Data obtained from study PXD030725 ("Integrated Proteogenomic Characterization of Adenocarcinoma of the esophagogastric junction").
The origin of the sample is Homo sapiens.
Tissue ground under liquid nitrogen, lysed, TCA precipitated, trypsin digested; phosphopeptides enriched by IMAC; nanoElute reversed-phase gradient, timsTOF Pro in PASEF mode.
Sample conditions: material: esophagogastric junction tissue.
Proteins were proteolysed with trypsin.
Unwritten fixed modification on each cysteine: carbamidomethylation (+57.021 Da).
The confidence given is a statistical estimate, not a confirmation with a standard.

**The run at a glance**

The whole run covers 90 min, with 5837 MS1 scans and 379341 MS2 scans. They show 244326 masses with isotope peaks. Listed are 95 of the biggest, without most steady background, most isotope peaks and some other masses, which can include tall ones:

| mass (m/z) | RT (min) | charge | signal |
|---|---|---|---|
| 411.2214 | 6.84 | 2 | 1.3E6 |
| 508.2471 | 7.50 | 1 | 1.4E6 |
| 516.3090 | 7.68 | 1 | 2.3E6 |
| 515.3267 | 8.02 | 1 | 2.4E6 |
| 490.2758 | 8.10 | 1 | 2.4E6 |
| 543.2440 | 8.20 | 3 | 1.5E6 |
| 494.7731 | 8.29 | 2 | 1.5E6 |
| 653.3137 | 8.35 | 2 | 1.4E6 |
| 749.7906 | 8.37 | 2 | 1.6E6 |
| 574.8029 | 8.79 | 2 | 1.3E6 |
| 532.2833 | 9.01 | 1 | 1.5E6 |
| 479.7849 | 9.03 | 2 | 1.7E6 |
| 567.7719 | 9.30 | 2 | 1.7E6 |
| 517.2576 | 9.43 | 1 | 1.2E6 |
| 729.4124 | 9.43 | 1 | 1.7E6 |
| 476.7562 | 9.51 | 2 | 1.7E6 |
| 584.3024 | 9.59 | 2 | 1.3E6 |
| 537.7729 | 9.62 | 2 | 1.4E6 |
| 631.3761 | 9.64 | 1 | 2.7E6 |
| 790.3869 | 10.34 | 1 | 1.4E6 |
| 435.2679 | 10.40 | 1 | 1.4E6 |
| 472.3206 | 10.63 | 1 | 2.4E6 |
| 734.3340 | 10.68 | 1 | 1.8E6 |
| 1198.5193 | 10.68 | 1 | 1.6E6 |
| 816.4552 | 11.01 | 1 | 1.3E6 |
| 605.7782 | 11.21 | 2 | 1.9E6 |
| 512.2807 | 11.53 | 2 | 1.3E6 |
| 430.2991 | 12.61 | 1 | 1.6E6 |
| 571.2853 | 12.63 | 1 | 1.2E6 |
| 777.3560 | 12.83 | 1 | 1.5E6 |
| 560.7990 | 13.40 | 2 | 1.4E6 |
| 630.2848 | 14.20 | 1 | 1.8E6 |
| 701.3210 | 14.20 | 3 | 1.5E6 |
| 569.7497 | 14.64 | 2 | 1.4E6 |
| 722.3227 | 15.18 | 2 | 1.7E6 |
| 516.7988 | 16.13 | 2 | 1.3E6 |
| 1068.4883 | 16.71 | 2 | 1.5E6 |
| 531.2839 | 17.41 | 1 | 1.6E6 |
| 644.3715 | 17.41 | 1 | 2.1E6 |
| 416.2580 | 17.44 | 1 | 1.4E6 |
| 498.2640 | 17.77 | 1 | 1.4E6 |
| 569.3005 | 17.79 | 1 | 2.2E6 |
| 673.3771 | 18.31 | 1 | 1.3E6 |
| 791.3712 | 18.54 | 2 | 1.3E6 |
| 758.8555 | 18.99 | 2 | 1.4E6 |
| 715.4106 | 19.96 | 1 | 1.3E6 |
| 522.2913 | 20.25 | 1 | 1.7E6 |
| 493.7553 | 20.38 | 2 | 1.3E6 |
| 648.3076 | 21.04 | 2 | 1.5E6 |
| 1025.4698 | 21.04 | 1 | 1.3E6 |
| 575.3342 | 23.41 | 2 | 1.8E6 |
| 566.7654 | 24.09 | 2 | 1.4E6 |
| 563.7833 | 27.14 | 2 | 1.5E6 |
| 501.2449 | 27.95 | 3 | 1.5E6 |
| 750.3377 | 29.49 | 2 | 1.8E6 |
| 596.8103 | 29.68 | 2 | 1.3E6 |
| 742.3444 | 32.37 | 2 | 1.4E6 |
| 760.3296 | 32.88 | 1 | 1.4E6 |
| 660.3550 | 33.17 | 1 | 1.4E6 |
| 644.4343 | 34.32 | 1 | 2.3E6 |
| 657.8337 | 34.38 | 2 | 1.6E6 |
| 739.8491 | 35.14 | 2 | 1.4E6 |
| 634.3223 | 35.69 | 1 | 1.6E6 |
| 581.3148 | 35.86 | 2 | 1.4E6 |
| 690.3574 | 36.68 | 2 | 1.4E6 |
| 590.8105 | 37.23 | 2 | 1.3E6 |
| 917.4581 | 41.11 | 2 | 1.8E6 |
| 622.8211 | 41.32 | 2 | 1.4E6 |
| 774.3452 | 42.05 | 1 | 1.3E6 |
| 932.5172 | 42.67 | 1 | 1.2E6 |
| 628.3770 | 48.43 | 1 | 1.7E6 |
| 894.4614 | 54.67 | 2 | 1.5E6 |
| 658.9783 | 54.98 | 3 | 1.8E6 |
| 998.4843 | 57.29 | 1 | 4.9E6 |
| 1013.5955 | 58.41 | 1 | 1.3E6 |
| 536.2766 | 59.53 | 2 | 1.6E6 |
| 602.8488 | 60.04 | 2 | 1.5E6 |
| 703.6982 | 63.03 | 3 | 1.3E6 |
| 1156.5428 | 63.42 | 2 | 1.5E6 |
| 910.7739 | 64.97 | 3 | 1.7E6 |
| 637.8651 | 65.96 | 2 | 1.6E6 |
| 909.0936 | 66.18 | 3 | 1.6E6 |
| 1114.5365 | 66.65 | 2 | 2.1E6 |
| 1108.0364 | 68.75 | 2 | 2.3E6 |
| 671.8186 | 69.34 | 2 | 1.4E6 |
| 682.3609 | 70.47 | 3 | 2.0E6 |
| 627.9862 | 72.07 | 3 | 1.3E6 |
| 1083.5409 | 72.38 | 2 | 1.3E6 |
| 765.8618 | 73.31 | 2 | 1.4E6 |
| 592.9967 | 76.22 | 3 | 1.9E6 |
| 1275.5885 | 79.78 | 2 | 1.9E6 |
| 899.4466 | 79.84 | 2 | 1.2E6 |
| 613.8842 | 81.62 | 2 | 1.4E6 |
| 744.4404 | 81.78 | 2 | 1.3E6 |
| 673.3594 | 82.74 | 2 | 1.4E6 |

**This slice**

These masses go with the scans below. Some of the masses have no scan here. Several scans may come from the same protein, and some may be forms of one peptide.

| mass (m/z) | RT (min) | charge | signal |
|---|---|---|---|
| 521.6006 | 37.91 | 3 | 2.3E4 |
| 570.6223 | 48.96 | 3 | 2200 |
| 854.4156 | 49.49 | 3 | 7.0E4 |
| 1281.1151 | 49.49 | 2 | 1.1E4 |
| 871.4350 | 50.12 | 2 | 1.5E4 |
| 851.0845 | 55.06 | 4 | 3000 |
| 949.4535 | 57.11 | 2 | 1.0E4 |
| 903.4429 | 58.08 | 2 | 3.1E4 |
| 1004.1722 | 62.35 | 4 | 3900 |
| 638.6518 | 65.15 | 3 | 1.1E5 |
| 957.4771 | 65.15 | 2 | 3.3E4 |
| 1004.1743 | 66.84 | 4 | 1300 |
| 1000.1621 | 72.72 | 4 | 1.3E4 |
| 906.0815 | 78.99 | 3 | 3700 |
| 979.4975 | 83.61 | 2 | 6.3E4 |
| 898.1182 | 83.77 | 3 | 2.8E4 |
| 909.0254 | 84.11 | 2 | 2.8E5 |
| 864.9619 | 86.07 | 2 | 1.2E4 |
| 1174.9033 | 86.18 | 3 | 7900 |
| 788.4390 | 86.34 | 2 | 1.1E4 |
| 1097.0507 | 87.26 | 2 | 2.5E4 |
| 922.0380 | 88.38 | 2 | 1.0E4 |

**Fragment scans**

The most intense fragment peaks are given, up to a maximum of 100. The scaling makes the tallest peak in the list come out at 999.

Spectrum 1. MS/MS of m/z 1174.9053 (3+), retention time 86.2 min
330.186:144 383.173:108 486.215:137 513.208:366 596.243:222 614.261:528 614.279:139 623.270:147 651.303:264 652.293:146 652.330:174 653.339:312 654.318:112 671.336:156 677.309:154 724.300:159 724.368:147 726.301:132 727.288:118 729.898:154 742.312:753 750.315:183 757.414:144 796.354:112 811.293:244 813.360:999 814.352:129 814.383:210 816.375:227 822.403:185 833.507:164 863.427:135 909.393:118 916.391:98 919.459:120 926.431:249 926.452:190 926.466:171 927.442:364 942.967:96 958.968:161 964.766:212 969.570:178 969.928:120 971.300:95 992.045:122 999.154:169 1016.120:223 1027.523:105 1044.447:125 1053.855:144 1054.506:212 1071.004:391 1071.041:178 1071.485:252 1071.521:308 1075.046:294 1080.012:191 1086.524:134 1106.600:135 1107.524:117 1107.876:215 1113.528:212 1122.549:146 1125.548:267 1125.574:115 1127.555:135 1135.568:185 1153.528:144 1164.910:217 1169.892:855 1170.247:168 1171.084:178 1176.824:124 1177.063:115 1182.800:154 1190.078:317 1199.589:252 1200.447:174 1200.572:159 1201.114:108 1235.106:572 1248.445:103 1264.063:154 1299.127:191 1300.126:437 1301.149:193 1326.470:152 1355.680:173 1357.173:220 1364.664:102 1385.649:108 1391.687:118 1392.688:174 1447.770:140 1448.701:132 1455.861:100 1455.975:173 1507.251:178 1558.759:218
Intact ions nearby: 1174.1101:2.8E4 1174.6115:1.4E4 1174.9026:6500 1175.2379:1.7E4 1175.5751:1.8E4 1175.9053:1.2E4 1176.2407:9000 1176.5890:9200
Candidate: AMYFTQALQAGTVWVNTYNIVTCHTPFGGFK [probable]
Source protein: Aldehyde dehydrogenase X, mitochondrial (ALDH1B1, P30837)
Peaks accounted for: 513.208 b4+; 596.243 b5-H2O+; 614.261 b5+; 724.300 b6-H2O+; 742.312 b6+; 813.360 b7+; 926.452 b8+; 1054.506 b9+; 1071.004 y18++; 1107.524 b10-H2O+; 1125.548 b10+; 1171.084 y20++; 1199.589 y21++; 1235.106 y22++; 1299.127 y23++; 1355.680 y24++; 1364.664 b13-H2O+; 1385.649 b24++

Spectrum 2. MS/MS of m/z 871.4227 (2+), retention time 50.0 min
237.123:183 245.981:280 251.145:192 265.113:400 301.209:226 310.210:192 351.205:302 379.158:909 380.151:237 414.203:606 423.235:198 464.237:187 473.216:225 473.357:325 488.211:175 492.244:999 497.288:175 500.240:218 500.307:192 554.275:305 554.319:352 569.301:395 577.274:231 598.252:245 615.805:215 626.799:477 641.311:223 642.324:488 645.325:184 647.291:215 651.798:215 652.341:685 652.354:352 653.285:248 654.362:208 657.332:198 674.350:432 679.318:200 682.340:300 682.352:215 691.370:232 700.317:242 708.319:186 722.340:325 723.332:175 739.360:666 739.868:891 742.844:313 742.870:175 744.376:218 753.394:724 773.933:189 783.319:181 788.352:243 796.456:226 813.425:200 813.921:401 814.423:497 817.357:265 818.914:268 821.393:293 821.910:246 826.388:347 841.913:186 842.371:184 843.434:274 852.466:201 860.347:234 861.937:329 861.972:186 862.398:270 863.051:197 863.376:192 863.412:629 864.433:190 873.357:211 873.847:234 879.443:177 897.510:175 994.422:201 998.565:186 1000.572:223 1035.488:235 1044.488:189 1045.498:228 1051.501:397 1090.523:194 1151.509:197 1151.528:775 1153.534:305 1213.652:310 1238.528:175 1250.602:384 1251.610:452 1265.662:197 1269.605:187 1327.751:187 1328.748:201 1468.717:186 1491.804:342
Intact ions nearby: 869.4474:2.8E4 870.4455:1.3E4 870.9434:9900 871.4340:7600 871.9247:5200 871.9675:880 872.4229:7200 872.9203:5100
Candidate: TYNIVTCHTPFGGFK [confident]
Source protein: Aldehyde dehydrogenase X, mitochondrial (ALDH1B1, P30837)
Peaks accounted for: 237.123 a2+; 265.113 b2+; 351.205 y3+; 379.158 b3+; 492.244 b4+; 652.341 y6+; 674.350 b6-H2O+; 682.340 y12++; 739.360 y13++; 739.868 y13++ 13C; 753.394 y7+; 1151.528 y10+; 1250.602 y11+; 1251.610 y11+ 13C

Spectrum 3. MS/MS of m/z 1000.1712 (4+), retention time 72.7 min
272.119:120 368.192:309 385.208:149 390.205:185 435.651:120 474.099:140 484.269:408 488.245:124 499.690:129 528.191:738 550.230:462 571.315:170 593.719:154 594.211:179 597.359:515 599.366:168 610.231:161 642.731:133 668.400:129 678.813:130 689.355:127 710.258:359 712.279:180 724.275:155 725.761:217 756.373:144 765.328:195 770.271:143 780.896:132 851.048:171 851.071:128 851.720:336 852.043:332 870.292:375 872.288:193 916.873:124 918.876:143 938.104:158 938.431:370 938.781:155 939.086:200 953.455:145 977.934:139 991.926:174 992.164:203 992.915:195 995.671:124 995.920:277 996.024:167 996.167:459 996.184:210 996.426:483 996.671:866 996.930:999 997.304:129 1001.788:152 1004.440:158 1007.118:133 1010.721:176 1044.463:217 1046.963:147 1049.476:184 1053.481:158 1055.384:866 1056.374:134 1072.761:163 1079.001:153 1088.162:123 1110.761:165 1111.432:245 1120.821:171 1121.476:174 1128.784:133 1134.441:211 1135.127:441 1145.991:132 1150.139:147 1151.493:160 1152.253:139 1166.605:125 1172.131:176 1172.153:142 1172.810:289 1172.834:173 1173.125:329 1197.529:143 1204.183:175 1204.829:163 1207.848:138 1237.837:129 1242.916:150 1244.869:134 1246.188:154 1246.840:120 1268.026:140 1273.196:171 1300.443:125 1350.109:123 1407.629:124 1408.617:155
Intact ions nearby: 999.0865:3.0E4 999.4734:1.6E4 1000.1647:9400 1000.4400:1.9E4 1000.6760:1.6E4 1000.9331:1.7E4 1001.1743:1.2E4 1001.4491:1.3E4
Candidate: SPSIVLADADMEHAVEQCHEALFFNMGQCCCAGSR [probable]
Source protein: Aldehyde dehydrogenase X, mitochondrial (ALDH1B1, P30837)
Peaks accounted for: 272.119 b3+; 385.208 b4+; 390.205 y4+; 435.651 y7++; 484.269 b5+; 499.690 y8++; 528.191 y9++; 550.230 y5+; 593.719 y10++; 597.359 b6+; 668.400 b7+; 710.258 y6+; 724.275 y12++; 851.048 b23+++; 870.292 y7+; 938.104 b25+++; 938.431 b25+++ 13C; 995.671 parent-H2O++++; 995.920 parent-NH3++++; 996.167 parent-NH3++++ 13C; 996.426 parent-NH3++++ 13C2; 996.671 parent-NH3++++ 13C3; 1055.384 y9+; 1110.761 y28+++; 1134.441 y29+++; 1145.991 b21++; 1150.139 b30+++; 1172.153 y30+++; 1246.188 b33+++; 1300.443 y11+

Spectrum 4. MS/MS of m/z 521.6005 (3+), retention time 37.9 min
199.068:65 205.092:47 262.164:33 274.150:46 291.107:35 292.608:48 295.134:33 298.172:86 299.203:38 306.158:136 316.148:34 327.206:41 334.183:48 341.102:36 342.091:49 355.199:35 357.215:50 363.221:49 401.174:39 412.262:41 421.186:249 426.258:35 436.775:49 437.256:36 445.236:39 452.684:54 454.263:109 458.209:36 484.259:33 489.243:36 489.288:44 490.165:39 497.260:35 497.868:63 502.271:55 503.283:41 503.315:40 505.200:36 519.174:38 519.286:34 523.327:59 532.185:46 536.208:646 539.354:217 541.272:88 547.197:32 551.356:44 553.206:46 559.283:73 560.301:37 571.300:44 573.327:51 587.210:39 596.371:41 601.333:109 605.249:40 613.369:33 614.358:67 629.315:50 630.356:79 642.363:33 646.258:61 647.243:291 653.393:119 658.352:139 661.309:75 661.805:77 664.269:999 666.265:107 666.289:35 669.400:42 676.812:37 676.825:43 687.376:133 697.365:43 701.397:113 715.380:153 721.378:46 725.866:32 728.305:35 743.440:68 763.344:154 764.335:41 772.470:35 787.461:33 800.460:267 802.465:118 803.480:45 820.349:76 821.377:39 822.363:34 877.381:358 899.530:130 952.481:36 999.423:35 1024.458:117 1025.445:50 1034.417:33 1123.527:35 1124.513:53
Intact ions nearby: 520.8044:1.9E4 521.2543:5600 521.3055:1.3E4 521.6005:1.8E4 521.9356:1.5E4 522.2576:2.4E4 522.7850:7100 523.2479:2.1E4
Candidate: IKPTVFGGVQDDMR [confident]
Source protein: Aldehyde dehydrogenase X, mitochondrial (ALDH1B1, P30837)
Peaks accounted for: 298.172 internal PTV; 306.158 y2+; 363.221 b7-H2O++; 421.186 y3+; 519.174 y4-NH3+; 536.208 y4+; 539.354 b5+; 559.283 internal PTVFGG; 629.315 b12++; 646.258 y5-H2O+; 647.243 y5-NH3+; 661.309 y12++; 661.805 y12++ 13C; 664.269 y5+; 669.400 b6-NH3+; 743.440 b7+; 763.344 y6+; 772.470 a8+; 800.460 b8+; 820.349 y7+; 877.381 y8+; 899.530 b9+; 1024.458 y9+; 1123.527 y10+

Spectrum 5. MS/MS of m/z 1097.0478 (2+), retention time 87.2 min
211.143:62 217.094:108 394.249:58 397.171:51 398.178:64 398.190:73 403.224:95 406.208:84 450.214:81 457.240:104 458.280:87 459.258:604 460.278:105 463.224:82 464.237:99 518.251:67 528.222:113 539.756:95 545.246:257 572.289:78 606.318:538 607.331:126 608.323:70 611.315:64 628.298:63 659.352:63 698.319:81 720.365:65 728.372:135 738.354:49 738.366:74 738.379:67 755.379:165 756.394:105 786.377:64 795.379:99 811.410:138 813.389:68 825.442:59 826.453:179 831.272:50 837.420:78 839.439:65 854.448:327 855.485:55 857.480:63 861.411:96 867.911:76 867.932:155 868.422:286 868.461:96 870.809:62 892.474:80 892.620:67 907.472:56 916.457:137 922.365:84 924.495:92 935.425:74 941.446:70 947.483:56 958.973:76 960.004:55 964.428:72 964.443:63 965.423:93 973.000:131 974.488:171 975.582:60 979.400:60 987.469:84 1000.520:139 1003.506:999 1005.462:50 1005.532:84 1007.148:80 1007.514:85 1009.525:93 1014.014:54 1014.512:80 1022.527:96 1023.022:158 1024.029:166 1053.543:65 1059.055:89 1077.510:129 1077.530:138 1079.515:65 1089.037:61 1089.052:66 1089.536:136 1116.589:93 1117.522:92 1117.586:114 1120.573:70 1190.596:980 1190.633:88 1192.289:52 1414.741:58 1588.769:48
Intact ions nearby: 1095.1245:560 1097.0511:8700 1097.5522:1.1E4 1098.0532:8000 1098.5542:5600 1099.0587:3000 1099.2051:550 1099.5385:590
Candidate: HEPVGVCGQIIPWNFPLVM [confident]
Source protein: Aldehyde dehydrogenase X, mitochondrial (ALDH1B1, P30837)
Peaks accounted for: 459.258 y4+; 463.224 b4+; 545.246 internal PWNF; 720.365 y6+; 728.372 b13-H2O++; 867.932 b15++; 916.457 b16++; 964.428 b9+; 973.000 b17++; 1003.506 y8+; 1014.014 b18-NH3++; 1014.512 b18-NH3++ 13C; 1022.527 b18++; 1023.022 b18++ 13C; 1077.510 b10+; 1116.589 y9+; 1117.586 y9+ 13C; 1190.596 b11+; 1414.741 y12+

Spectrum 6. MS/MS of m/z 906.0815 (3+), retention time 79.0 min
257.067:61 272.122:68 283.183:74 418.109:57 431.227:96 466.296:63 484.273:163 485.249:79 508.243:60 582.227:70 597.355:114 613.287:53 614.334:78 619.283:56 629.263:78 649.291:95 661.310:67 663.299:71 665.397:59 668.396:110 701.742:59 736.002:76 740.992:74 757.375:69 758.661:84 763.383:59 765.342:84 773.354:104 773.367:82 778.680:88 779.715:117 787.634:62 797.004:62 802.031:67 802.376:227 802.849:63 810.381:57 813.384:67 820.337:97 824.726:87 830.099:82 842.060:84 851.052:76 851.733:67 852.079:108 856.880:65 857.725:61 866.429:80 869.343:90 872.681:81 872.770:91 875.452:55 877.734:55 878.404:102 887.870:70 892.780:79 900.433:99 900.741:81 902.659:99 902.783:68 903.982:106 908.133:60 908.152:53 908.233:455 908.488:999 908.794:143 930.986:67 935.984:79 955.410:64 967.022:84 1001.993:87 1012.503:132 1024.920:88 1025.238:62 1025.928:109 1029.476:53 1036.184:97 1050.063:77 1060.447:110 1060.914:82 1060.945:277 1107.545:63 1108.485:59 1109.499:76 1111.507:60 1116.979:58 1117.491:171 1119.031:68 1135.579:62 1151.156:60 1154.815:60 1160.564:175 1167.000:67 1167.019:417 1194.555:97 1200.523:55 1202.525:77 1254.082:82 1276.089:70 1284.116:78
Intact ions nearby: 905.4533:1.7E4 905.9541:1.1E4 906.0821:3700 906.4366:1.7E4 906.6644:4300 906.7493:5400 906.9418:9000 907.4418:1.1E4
Compared with scan 3, the neutral mass is about 1281.43 Da lighter. Recurring here: scan 3's b3+, b5+, b6+ and b7+.
Candidate: SPSIVLADADMEHAVEQCHEALFF [likely]
Source protein: Aldehyde dehydrogenase X, mitochondrial (ALDH1B1, P30837), if the peptide is right
Peaks accounted for: 272.122 b3+; 484.273 b5+; 597.355 b6+; 668.396 b7+; 763.383 y6+; 1024.920 y17++; 1060.447 y18++; 1108.485 y19-NH3++; 1116.979 y19++; 1202.525 b22++; 1276.089 b23++

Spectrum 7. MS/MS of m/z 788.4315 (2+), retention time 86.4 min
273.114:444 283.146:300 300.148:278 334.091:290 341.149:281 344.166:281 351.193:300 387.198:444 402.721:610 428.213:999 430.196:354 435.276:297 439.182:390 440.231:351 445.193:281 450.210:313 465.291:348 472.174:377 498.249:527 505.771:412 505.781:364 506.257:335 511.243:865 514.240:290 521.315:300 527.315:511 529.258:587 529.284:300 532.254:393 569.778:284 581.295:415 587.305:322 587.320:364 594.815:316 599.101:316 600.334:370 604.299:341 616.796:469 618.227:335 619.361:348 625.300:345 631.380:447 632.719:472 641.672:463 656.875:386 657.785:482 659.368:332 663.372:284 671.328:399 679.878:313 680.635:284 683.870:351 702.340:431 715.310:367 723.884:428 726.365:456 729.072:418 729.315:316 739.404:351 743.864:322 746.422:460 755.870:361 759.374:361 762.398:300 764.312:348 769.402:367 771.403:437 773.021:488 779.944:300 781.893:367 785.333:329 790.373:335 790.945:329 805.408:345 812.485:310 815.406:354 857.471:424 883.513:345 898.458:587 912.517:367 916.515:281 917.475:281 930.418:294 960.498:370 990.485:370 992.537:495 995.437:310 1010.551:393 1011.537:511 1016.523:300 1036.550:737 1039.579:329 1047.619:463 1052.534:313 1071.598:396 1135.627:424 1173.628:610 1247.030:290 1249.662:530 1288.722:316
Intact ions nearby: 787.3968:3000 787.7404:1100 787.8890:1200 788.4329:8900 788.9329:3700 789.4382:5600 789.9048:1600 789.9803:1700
Candidate: VAEQTPLSALYLASL [possible]
Source protein: Aldehyde dehydrogenase X, mitochondrial (ALDH1B1, P30837), if the peptide is right
Peaks accounted for: 428.213 b4+; 511.243 b5-H2O+; 529.258 b5+; 739.404 b7+; 992.537 b10-H2O+; 1010.551 b10+; 1047.619 y10+; 1173.628 b11+

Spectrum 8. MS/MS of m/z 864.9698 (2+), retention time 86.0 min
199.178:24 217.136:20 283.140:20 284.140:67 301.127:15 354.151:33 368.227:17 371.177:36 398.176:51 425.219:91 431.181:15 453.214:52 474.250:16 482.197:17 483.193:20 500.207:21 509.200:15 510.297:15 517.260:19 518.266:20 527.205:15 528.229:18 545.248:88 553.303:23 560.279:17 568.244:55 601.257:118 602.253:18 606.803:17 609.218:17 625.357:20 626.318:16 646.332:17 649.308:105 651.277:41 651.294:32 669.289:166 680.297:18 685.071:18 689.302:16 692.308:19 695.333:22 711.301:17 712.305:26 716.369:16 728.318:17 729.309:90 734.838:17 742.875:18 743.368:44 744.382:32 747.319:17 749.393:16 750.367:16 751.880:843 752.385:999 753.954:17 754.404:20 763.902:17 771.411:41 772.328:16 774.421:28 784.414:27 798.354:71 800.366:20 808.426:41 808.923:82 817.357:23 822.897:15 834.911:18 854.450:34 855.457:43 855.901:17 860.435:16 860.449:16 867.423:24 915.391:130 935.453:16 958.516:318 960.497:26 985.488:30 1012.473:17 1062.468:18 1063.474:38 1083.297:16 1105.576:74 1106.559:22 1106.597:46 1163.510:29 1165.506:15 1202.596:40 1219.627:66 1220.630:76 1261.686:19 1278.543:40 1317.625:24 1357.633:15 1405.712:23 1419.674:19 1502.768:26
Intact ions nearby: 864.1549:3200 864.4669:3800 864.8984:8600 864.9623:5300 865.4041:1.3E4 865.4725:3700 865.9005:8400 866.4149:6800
Candidate: IIPWNFPLVMQGWK [confident]
Source protein: Aldehyde dehydrogenase X, mitochondrial (ALDH1B1, P30837)
Peaks accounted for: 199.178 a2+; 510.297 b4+; 518.266 y4+; 545.248 internal PWNF; 553.303 y9++; 649.308 y5+; 743.368 y12-NH3++; 751.880 y12++; 752.385 y12++ 13C; 754.404 b6-NH3+; 771.411 b6+; 808.426 y13++; 958.516 y8+; 1105.576 y9+; 1202.596 y10-NH3+; 1219.627 y10+; 1220.630 y10+ 13C; 1405.712 y11+; 1502.768 y12+

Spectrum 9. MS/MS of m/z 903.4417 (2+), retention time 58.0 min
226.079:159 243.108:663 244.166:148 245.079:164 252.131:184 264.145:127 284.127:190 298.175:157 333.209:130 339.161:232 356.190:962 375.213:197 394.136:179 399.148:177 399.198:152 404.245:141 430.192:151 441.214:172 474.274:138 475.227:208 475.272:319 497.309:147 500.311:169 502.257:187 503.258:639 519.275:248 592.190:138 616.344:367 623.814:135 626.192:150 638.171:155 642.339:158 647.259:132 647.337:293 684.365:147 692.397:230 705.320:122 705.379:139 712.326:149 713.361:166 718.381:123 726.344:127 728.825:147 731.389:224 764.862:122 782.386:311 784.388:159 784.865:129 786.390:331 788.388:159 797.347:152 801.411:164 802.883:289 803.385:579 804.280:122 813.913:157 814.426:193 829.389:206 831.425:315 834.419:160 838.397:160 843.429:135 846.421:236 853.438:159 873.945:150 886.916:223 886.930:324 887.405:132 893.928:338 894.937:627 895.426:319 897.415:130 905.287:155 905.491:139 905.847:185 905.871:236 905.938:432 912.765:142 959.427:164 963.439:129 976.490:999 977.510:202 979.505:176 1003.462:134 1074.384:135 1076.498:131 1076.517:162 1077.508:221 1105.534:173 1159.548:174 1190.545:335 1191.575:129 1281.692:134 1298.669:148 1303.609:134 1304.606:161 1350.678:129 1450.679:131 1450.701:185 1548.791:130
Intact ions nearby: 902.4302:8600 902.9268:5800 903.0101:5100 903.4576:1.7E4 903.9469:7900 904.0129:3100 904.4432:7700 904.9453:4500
Candidate: NQLFINNEWQDAVSK [confident]
Source protein: Aldehyde dehydrogenase X, mitochondrial (ALDH1B1, P30837)
Peaks accounted for: 226.079 b2-NH3+; 243.108 b2+; 333.209 y3+; 339.161 b3-NH3+; 356.190 b3+; 404.245 y4+; 502.257 y5-NH3+; 503.258 b4+; 519.275 y5+; 616.344 b5+; 647.337 y6+; 713.361 b6-NH3+; 782.386 y13++; 846.421 y14++; 894.937 parent-NH3++; 1076.498 y9+; 1159.548 b9+; 1190.545 y10+; 1303.609 y11+; 1304.606 y11+ 13C; 1450.701 y12+

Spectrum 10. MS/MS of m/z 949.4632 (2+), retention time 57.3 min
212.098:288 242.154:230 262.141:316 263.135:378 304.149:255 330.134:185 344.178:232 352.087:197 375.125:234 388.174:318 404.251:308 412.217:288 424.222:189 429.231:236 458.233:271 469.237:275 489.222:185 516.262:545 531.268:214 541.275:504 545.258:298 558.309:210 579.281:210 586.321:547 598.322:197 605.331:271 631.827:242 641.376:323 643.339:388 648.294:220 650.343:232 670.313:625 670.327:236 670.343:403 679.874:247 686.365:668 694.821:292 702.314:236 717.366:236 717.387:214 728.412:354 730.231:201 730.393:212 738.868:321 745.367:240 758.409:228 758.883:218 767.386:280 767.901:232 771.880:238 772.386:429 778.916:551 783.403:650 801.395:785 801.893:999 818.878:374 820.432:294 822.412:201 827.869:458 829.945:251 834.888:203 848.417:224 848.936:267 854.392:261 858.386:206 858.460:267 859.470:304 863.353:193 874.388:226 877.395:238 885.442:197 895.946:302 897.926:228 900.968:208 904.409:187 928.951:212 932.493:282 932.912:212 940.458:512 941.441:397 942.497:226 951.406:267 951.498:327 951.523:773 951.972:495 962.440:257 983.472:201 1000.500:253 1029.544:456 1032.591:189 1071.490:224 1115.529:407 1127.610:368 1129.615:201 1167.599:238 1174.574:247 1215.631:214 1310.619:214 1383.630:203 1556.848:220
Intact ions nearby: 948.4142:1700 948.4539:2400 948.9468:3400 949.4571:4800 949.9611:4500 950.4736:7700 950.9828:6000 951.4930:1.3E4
Candidate: [+26.0157]-VGNPFELDTQQGPQVDK [probable]
Source protein: Aldehyde dehydrogenase X, mitochondrial (ALDH1B1, P30837)
Peaks accounted for: 262.141 y2+; 344.178 y3-NH3+; 541.275 b5+; 586.321 y5+; 643.339 y6+; 670.313 b6+; 670.327 y12-H2O++; 783.403 b7+; 801.395 y14++; 801.893 y14++ 13C; 940.458 parent-H2O++; 983.472 y9-NH3+; 1000.500 y9+; 1115.529 y10+

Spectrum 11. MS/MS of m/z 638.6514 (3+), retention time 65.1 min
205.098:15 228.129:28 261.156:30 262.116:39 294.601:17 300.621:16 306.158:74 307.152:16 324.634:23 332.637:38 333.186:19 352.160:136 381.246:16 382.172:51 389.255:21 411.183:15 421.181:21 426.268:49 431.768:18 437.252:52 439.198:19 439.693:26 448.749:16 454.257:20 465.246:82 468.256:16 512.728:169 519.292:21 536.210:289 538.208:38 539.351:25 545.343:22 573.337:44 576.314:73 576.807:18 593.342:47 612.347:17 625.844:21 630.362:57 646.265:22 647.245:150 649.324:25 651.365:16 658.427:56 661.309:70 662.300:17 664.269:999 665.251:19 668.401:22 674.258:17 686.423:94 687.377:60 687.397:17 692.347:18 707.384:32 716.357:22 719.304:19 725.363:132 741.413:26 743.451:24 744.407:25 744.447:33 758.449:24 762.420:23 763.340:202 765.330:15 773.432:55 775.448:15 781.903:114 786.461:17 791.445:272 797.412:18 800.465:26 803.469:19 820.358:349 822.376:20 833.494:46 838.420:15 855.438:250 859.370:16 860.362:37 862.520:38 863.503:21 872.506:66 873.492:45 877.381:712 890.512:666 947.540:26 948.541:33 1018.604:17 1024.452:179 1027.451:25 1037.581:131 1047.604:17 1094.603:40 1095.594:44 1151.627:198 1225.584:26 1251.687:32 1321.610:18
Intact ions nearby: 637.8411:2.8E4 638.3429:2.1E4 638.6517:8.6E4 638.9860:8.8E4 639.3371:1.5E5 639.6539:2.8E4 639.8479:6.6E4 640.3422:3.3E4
Against scan 4, this peptide measures about 351.15 Da heavier. Recurring here: that scan's y3+, y4+, y5+, y6+, y7+, y8+, y9+ and y12++. Moved by the same mass: scan 4's b5+ to 890.512 (b8+ here), b7+ to 1094.603 (b10+ here), b8+ to 1151.627 (b11+ here).
Candidate: GFFIKPTVFGGVQDDMR [confident]
Source protein: Aldehyde dehydrogenase X, mitochondrial (ALDH1B1, P30837)
Peaks accounted for: 205.098 b2+; 262.116 internal FGG; 306.158 y2+; 332.637 y5++; 352.160 b3+; 382.172 y6++; 389.255 internal FIK; 421.181 y3+; 426.268 internal KPTV; 437.252 b8-NH3++; 439.198 y8++; 465.246 b4+; 512.728 y9++; 519.292 b9++; 536.210 y4+; 576.314 b11++; 593.342 b5+; 625.844 b12++; 646.265 y5-H2O+; 647.245 y5-NH3+; 661.309 y12++; 664.269 y5+; 716.357 y13-H2O++; 725.363 y13++; 763.340 y6+; 773.432 b7-H2O+; 781.903 y14++; 791.445 b7+; 820.358 y7+; 855.438 y15++; 859.370 y8-H2O+; 860.362 y8-NH3+; 862.520 a8+; 872.506 b8-H2O+; 873.492 b8-NH3+; 877.381 y8+; 890.512 b8+; 1024.452 y9+; 1037.581 b9+; 1094.603 b10+; 1151.627 b11+; 1321.610 y12+

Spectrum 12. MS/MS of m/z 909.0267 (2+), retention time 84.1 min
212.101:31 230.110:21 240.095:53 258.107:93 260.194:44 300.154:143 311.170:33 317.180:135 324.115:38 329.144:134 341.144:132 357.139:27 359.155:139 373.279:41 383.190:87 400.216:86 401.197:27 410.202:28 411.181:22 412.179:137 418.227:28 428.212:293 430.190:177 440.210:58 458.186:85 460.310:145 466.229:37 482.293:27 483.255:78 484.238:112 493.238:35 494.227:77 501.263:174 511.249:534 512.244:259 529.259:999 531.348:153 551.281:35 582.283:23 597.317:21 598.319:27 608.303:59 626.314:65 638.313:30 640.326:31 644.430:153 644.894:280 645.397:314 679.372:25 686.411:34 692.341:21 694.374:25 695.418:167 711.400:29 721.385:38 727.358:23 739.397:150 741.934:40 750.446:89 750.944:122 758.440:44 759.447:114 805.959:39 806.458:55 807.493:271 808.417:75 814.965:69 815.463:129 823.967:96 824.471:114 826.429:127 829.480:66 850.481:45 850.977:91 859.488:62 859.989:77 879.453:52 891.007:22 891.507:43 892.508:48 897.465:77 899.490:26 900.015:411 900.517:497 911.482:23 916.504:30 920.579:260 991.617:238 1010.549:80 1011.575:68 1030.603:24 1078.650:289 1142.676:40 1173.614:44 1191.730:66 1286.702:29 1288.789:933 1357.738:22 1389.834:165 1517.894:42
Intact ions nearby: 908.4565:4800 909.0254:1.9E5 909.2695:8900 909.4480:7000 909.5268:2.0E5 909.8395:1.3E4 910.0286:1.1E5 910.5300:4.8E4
Candidate: VAEQTPLSALYLASLIK [confident]
Source protein: Aldehyde dehydrogenase X, mitochondrial (ALDH1B1, P30837)
Peaks accounted for: 240.095 internal EQ-H2O; 258.107 internal EQ; 260.194 y2+; 300.154 b3+; 329.144 internal AEQ; 341.144 internal EQT-H2O; 359.155 internal EQT; 373.279 y3+; 400.216 a4+; 410.202 b4-H2O+; 411.181 b4-NH3+; 428.212 b4+; 430.190 internal AEQT; 460.310 y4+; 482.293 internal PLSAL; 501.263 a5+; 511.249 b5-H2O+; 529.259 b5+; 531.348 y5+; 598.319 a6+; 608.303 b6-H2O+; 626.314 b6+; 644.430 y6+; 644.894 y12++; 645.397 y12++ 13C; 686.411 y13-H2O++; 695.418 y13++; 711.400 a7+; 721.385 b7-H2O+; 739.397 b7+; 750.446 y14-H2O++; 750.944 y14-NH3++; 759.447 y14++; 807.493 y7+; 808.417 b8-H2O+; 814.965 y15-H2O++; 815.463 y15-NH3++; 823.967 y15++; 824.471 y15++ 13C; 826.429 b8+; 850.481 y16-H2O++; 850.977 y16-NH3++; 859.488 y16++; 859.989 y16++ 13C; 879.453 b9-H2O+; 897.465 b9+; 900.015 parent-H2O++; 900.517 parent-NH3++; 920.579 y8+; 991.617 y9+; 1010.549 b10+; 1078.650 y10+; 1173.614 b11+; 1191.730 y11+; 1286.702 b12+; 1288.789 y12+; 1357.738 b13+; 1389.834 y13+; 1517.894 y14+

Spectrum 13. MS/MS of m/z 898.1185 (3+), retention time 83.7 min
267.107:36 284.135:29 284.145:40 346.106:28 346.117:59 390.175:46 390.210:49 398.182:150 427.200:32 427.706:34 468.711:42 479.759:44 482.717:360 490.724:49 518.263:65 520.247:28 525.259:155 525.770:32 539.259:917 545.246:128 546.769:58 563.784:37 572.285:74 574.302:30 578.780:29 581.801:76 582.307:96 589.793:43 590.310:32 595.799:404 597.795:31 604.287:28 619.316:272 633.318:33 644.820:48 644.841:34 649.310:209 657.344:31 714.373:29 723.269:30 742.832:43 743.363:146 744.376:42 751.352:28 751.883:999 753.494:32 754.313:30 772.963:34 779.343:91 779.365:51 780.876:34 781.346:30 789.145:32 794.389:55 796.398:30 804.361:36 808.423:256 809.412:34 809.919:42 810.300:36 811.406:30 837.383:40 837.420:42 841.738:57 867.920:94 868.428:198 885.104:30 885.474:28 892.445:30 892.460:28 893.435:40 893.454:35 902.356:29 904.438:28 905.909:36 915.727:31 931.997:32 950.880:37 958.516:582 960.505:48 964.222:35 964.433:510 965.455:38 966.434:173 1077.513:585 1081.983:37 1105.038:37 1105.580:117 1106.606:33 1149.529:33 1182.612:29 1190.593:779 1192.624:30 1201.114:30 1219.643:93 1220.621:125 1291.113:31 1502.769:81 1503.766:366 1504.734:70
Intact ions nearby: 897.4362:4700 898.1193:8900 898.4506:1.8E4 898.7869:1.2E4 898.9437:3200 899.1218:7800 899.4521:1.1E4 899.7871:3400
Compared with scan 5, the neutral mass is about 499.25 Da heavier. Shared peaks include that scan's b9+, b10+, b11+ and b15++. Moved by the same mass: scan 5's y4+ to 958.516 (y8+ here), y6+ to 1219.643 (y10+ here), y8+ to 1502.769 (y12+ here).
Candidate: HEPVGVCGQIIPWNFPLVMQGWK [confident]
Source protein: Aldehyde dehydrogenase X, mitochondrial (ALDH1B1, P30837)
Peaks accounted for: 267.107 b2+; 346.117 internal CGQ; 390.175 b7++; 390.210 y3+; 398.182 internal PWN; 479.759 y8++; 482.717 b9++; 518.263 y4+; 520.247 b5+; 539.259 b10++; 545.246 internal PWNF; 595.799 b11++; 619.316 b6+; 649.310 y5+; 743.363 y12-NH3++; 751.352 a7+; 751.883 y12++; 779.343 b7+; 794.389 b14++; 808.423 y13++; 867.920 b15++; 892.445 parent-NH3+++; 958.516 y8+; 964.433 b9+; 1077.513 b10+; 1105.580 y9+; 1190.593 b11+; 1219.643 y10+; 1502.769 y12+

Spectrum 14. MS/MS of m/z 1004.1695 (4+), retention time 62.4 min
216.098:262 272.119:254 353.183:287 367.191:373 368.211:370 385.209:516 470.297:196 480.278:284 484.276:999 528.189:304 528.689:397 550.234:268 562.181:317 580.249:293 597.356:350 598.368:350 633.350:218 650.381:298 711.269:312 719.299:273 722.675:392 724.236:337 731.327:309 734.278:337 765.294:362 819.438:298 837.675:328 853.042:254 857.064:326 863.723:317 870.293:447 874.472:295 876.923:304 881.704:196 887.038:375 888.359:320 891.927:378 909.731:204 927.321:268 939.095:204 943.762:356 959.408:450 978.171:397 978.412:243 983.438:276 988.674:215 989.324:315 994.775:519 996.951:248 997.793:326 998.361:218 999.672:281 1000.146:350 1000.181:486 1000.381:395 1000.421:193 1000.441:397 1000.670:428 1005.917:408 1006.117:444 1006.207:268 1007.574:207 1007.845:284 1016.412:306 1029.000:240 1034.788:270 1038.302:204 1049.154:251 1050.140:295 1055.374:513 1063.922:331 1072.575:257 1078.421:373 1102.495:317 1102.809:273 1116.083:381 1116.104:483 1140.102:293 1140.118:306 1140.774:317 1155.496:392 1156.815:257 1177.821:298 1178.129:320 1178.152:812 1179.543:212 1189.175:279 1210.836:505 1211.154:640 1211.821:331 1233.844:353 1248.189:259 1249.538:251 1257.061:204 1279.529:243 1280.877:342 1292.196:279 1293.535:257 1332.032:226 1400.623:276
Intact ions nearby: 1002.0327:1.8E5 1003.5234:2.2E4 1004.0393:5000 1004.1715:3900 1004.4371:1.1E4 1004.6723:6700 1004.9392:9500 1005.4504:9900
Against scan 3, this peptide measures about 15.99 Da heavier. The peaks in common include scan 3's b3+, b4+, b5+, b6+, y5+, y7+, y9+ and y9++. Shifted by that mass, divided by the ion's charge: scan 3's b30+++ to 1155.496, y28+++ to 1116.104.
Candidate: SPSIVLADADMEHAVEQCHEALFFNM[+15.9949]GQCCCAGSR [possible]; else SPSIVLADADM[+15.9949]EHAVEQCHEALFFNMGQCCCAGSR [unlikely]
Localization is not certain.
Source protein: Aldehyde dehydrogenase X, mitochondrial (ALDH1B1, P30837)
Peaks accounted for (first sequence): 272.119 b3+; 367.191 b4-H2O+; 385.209 b4+; 484.276 b5+; 528.189 y9++; 528.689 y9++ 13C; 550.234 y5+; 597.356 b6+; 650.381 b7-H2O+; 870.293 y7+; 998.361 y8+; 999.672 parent-H2O++++; 1006.117 b27+++; 1055.374 y9+; 1116.104 y28+++; 1155.496 b30+++; 1248.189 y32+++

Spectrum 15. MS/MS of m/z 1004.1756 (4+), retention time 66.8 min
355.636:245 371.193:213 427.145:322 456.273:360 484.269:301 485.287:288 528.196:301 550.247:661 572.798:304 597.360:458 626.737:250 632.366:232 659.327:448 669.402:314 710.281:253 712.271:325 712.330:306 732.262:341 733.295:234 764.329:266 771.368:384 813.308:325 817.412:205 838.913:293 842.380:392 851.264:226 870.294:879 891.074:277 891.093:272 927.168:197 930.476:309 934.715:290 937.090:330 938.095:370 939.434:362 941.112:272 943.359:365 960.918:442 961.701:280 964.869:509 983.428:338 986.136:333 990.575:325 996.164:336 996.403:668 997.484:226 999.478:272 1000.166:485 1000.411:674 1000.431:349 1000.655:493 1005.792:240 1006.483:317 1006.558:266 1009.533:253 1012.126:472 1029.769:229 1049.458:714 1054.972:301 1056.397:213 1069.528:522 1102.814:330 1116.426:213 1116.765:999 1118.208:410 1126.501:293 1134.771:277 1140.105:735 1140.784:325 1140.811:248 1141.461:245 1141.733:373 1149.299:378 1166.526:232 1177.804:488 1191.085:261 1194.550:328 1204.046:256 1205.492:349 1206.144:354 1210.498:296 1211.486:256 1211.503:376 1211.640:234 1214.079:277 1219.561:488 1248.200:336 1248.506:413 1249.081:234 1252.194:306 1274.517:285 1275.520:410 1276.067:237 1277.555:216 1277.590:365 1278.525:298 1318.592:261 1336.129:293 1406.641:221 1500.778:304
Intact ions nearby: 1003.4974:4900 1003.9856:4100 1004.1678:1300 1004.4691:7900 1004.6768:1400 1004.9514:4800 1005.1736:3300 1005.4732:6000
Compared with scan 3, this peptide measures about 16.02 Da heavier. Shared peaks include that scan's b5+, b6+, b25+++, y7+ and y9++.
Candidate: SPSIVLADADMEHAVEQCHEALFFNM[+15.9949]GQCCCAGSR [probable]
Source protein: Aldehyde dehydrogenase X, mitochondrial (ALDH1B1, P30837)
Peaks accounted for: 355.636 y6++; 427.145 y7-NH3++; 484.269 b5+; 528.196 y9++; 550.247 y5+; 597.360 b6+; 710.281 y6+; 732.262 y12++; 764.329 b21+++; 870.294 y7+; 938.095 b25+++; 1210.498 y31+++; 1248.200 y32+++; 1276.067 b23++; 1406.641 b25++

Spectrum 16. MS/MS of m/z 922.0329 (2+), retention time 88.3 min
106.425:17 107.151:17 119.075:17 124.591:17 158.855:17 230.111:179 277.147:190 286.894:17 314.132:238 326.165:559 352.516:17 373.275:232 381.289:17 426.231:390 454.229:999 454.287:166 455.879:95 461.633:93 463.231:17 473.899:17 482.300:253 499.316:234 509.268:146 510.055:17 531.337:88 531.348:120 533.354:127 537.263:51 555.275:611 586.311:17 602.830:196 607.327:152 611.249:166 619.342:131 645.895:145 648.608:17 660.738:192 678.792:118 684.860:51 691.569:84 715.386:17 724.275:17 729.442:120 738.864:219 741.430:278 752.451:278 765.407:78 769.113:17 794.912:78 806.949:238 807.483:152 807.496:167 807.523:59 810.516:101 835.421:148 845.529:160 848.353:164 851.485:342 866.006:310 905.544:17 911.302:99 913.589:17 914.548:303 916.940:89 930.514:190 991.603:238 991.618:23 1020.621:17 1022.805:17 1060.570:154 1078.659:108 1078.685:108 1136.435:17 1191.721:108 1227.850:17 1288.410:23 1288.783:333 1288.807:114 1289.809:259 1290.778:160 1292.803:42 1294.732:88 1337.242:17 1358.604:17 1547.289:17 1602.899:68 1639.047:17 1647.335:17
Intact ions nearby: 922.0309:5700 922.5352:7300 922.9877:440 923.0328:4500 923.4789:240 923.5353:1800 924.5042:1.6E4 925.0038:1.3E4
Relative to scan 12, this peptide measures about 26.01 Da heavier. Shared peaks include scan 12's y3+, y5+, y7+, y9+, y10+, y11+ and y12+. Moved by the same mass: that scan's b3+ to 326.165, b4+ to 454.229, b5+ to 555.275, b7+ to 765.407.
Candidate: [+26.0157]-VAEQTPLSALYLASLIK [probable]
Source protein: Aldehyde dehydrogenase X, mitochondrial (ALDH1B1, P30837)
Peaks accounted for: 326.165 b3+; 373.275 y3+; 426.231 a4+; 454.229 b4+; 531.348 y5+; 537.263 b5-H2O+; 555.275 b5+; 765.407 b7+; 807.496 y7+; 835.421 b8-NH3+; 991.618 y9+; 1078.659 y10+; 1191.721 y11+; 1288.783 y12+

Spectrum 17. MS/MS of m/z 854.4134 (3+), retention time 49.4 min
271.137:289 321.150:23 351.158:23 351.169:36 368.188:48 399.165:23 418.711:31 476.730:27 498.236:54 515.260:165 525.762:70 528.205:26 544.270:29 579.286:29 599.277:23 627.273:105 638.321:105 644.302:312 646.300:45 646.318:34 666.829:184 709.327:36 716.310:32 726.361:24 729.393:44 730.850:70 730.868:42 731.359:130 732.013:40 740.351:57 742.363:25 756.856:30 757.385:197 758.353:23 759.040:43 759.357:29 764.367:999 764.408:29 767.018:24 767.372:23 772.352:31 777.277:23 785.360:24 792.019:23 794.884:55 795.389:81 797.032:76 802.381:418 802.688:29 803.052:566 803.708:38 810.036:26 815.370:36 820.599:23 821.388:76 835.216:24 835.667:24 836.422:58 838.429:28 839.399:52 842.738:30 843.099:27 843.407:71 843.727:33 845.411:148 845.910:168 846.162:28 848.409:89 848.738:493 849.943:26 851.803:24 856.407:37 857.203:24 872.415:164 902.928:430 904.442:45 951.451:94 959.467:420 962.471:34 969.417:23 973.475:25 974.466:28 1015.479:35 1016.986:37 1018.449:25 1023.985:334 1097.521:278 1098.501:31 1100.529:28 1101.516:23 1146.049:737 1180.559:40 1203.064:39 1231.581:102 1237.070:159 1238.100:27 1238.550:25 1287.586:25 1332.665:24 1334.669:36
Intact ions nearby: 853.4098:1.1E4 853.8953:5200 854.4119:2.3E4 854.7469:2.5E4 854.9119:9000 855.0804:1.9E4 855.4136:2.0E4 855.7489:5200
Candidate: VGNPFELDTQQGPQVDKEQFER [confident]
Source protein: Aldehyde dehydrogenase X, mitochondrial (ALDH1B1, P30837)
Peaks accounted for: 271.137 b3+; 351.169 b4-NH3+; 368.188 b4+; 418.711 y6++; 498.236 b5-NH3+; 515.260 b5+; 525.762 y8++; 579.286 y4+; 627.273 b6-NH3+; 638.321 y10++; 644.302 b6+; 666.829 y11++; 729.393 a7+; 740.351 b7-NH3+; 757.385 b7+; 764.367 y19+++; 794.884 y13++; 795.389 y13++ 13C; 802.381 y20+++; 821.388 y21+++; 836.422 y6+; 845.411 y14++; 845.910 y14++ 13C; 848.409 parent-H2O+++; 848.738 parent-NH3+++; 872.415 b8+; 902.928 y15++; 951.451 y7+; 959.467 y16++; 1015.479 y17-NH3++; 1023.985 y17++; 1097.521 y18++; 1101.516 b10+; 1146.049 y19++; 1203.064 y20++; 1231.581 y21++; 1332.665 y11+

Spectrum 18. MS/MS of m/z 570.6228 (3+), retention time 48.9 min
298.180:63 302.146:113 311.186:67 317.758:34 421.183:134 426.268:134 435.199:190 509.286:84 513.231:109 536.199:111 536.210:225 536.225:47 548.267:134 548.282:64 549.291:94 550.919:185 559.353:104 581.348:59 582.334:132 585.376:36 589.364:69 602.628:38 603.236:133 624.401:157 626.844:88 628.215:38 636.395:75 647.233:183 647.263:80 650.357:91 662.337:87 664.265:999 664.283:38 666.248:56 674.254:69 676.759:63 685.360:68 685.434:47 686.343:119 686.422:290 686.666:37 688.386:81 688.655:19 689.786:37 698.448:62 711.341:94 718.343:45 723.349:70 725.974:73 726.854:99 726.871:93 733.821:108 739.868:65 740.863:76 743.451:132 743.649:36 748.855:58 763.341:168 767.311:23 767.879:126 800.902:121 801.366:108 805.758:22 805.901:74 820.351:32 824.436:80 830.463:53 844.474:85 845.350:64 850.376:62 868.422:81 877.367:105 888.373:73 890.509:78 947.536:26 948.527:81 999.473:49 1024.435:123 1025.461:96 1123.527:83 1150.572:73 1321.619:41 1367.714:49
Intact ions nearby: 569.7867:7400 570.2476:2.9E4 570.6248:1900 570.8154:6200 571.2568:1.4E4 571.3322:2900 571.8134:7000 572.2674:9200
Against scan 4, the neutral mass is about 147.07 Da heavier. The peaks in common include that scan's y3+, y4+, y5+, y6+, y7+, y8+, y9+ and y10+. Shifted by that mass: that scan's b5+ to 686.422 (b6+ here), b7+ to 890.509 (b8+ here), b8+ to 947.536 (b9+ here).
Candidate: FIKPTVFGGVQDDMR [confident]
Source protein: Aldehyde dehydrogenase X, mitochondrial (ALDH1B1, P30837)
Peaks accounted for: 421.183 y3+; 426.268 internal KPTV; 536.210 y4+; 647.233 y5-NH3+; 664.265 y5+; 686.422 b6+; 763.341 y6+; 820.351 y7+; 877.367 y8+; 890.509 b8+; 947.536 b9+; 1024.435 y9+; 1123.527 y10+; 1321.619 y12+

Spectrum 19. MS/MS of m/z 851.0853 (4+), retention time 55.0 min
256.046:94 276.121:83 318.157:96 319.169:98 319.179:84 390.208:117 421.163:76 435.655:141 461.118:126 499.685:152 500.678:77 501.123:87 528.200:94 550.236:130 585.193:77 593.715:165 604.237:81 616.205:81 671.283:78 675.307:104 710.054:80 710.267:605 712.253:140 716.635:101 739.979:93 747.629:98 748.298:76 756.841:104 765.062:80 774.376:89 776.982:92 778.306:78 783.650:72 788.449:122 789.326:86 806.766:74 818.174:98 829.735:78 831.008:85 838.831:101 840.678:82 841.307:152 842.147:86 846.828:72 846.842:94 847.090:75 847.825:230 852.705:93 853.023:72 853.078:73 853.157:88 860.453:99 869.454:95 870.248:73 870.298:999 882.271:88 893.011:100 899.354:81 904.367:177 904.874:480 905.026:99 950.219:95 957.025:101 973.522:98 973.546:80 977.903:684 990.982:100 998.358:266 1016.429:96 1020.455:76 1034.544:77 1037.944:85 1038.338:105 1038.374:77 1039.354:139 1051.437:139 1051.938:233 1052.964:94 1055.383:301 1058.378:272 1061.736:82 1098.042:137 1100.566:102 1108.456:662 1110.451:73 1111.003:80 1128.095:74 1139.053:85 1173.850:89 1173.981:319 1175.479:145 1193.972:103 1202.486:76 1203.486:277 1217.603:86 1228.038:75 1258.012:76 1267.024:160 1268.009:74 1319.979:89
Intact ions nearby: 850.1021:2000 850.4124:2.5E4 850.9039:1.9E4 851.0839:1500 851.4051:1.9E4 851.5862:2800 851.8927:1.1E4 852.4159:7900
Compared with scan 3, the neutral mass is about 596.34 Da lighter. Recurring here: scan 3's y5+, y6+, y7+, y7++, y8++, y9+, y9++ and y10++. Moved by the same mass, divided by the ion's charge: that scan's b21++ to 847.825 (b15++ here).
Candidate: ADADMEHAVEQCHEALFFNMGQCCCAGSR [confident]
Source protein: Aldehyde dehydrogenase X, mitochondrial (ALDH1B1, P30837)
Peaks accounted for: 319.169 y3+; 390.208 y4+; 421.163 b8++; 435.655 y7++; 499.685 y8++; 528.200 y9++; 550.236 y5+; 585.193 y10-NH3++; 593.715 y10++; 710.267 y6+; 778.306 y19+++; 838.831 b15-H2O++; 841.307 b8+; 846.828 parent-NH3++++; 847.825 b15++; 870.298 y7+; 904.367 b16++; 977.903 b17++; 998.358 y8+; 1038.338 y9-NH3+; 1051.437 b18++; 1051.938 b18++ 13C; 1055.383 y9+; 1108.456 b19++; 1173.981 b20++; 1193.972 b21-NH3++; 1202.486 b21++; 1258.012 b22-NH3++

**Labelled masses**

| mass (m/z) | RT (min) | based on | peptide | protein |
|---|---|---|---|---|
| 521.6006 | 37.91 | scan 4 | IKPTVFGGVQDDMR | ALDH1B1 |
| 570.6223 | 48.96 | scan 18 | FIKPTVFGGVQDDMR | ALDH1B1 |
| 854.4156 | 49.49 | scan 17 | VGNPFELDTQQGPQVDKEQFER | ALDH1B1 |
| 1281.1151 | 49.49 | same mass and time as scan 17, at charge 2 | VGNPFELDTQQGPQVDKEQFER | ALDH1B1 |
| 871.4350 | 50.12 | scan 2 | TYNIVTCHTPFGGFK | ALDH1B1 |
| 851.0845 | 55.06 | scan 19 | ADADMEHAVEQCHEALFFNMGQCCCAGSR | ALDH1B1 |
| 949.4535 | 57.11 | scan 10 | [+26.0157]-VGNPFELDTQQGPQVDK | ALDH1B1 |
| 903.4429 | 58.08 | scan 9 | NQLFINNEWQDAVSK | ALDH1B1 |
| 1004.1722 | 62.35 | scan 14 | SPSIVLADADMEHAVEQCHEALFFNM[+15.9949]GQCCCAGSR (site uncertain) | ALDH1B1 |
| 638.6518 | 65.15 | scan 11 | GFFIKPTVFGGVQDDMR | ALDH1B1 |
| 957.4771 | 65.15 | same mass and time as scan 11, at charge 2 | GFFIKPTVFGGVQDDMR | ALDH1B1 |
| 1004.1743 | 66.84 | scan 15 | SPSIVLADADMEHAVEQCHEALFFNM[+15.9949]GQCCCAGSR | ALDH1B1 |
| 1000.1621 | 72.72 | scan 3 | SPSIVLADADMEHAVEQCHEALFFNMGQCCCAGSR | ALDH1B1 |
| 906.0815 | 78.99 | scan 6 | SPSIVLADADMEHAVEQCHEALFF (uncertain) | ALDH1B1, if the peptide is right |
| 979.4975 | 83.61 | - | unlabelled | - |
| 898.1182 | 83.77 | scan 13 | HEPVGVCGQIIPWNFPLVMQGWK | ALDH1B1 |
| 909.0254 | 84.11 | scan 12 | VAEQTPLSALYLASLIK | ALDH1B1 |
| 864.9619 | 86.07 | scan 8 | IIPWNFPLVMQGWK | ALDH1B1 |
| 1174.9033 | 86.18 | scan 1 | AMYFTQALQAGTVWVNTYNIVTCHTPFGGFK | ALDH1B1 |
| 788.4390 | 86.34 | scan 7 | VAEQTPLSALYLASL (uncertain) | ALDH1B1, if the peptide is right |
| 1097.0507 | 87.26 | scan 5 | HEPVGVCGQIIPWNFPLVM | ALDH1B1 |
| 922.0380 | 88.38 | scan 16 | [+26.0157]-VAEQTPLSALYLASLIK | ALDH1B1 |

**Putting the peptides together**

- Scans 1, 2, 3, 4, 5, 8, 9, 10, 11, 12, 13, 14, 15, 16, 17, 18 and 19: 14 peptides of Aldehyde dehydrogenase X, mitochondrial (ALDH1B1, P30837). These scans cover residues 37-51, 173-195, 210-226, 290-324, 348-369, 395-411 and 456-486 of its 517 residues. Scans 6 and 7 may belong here too.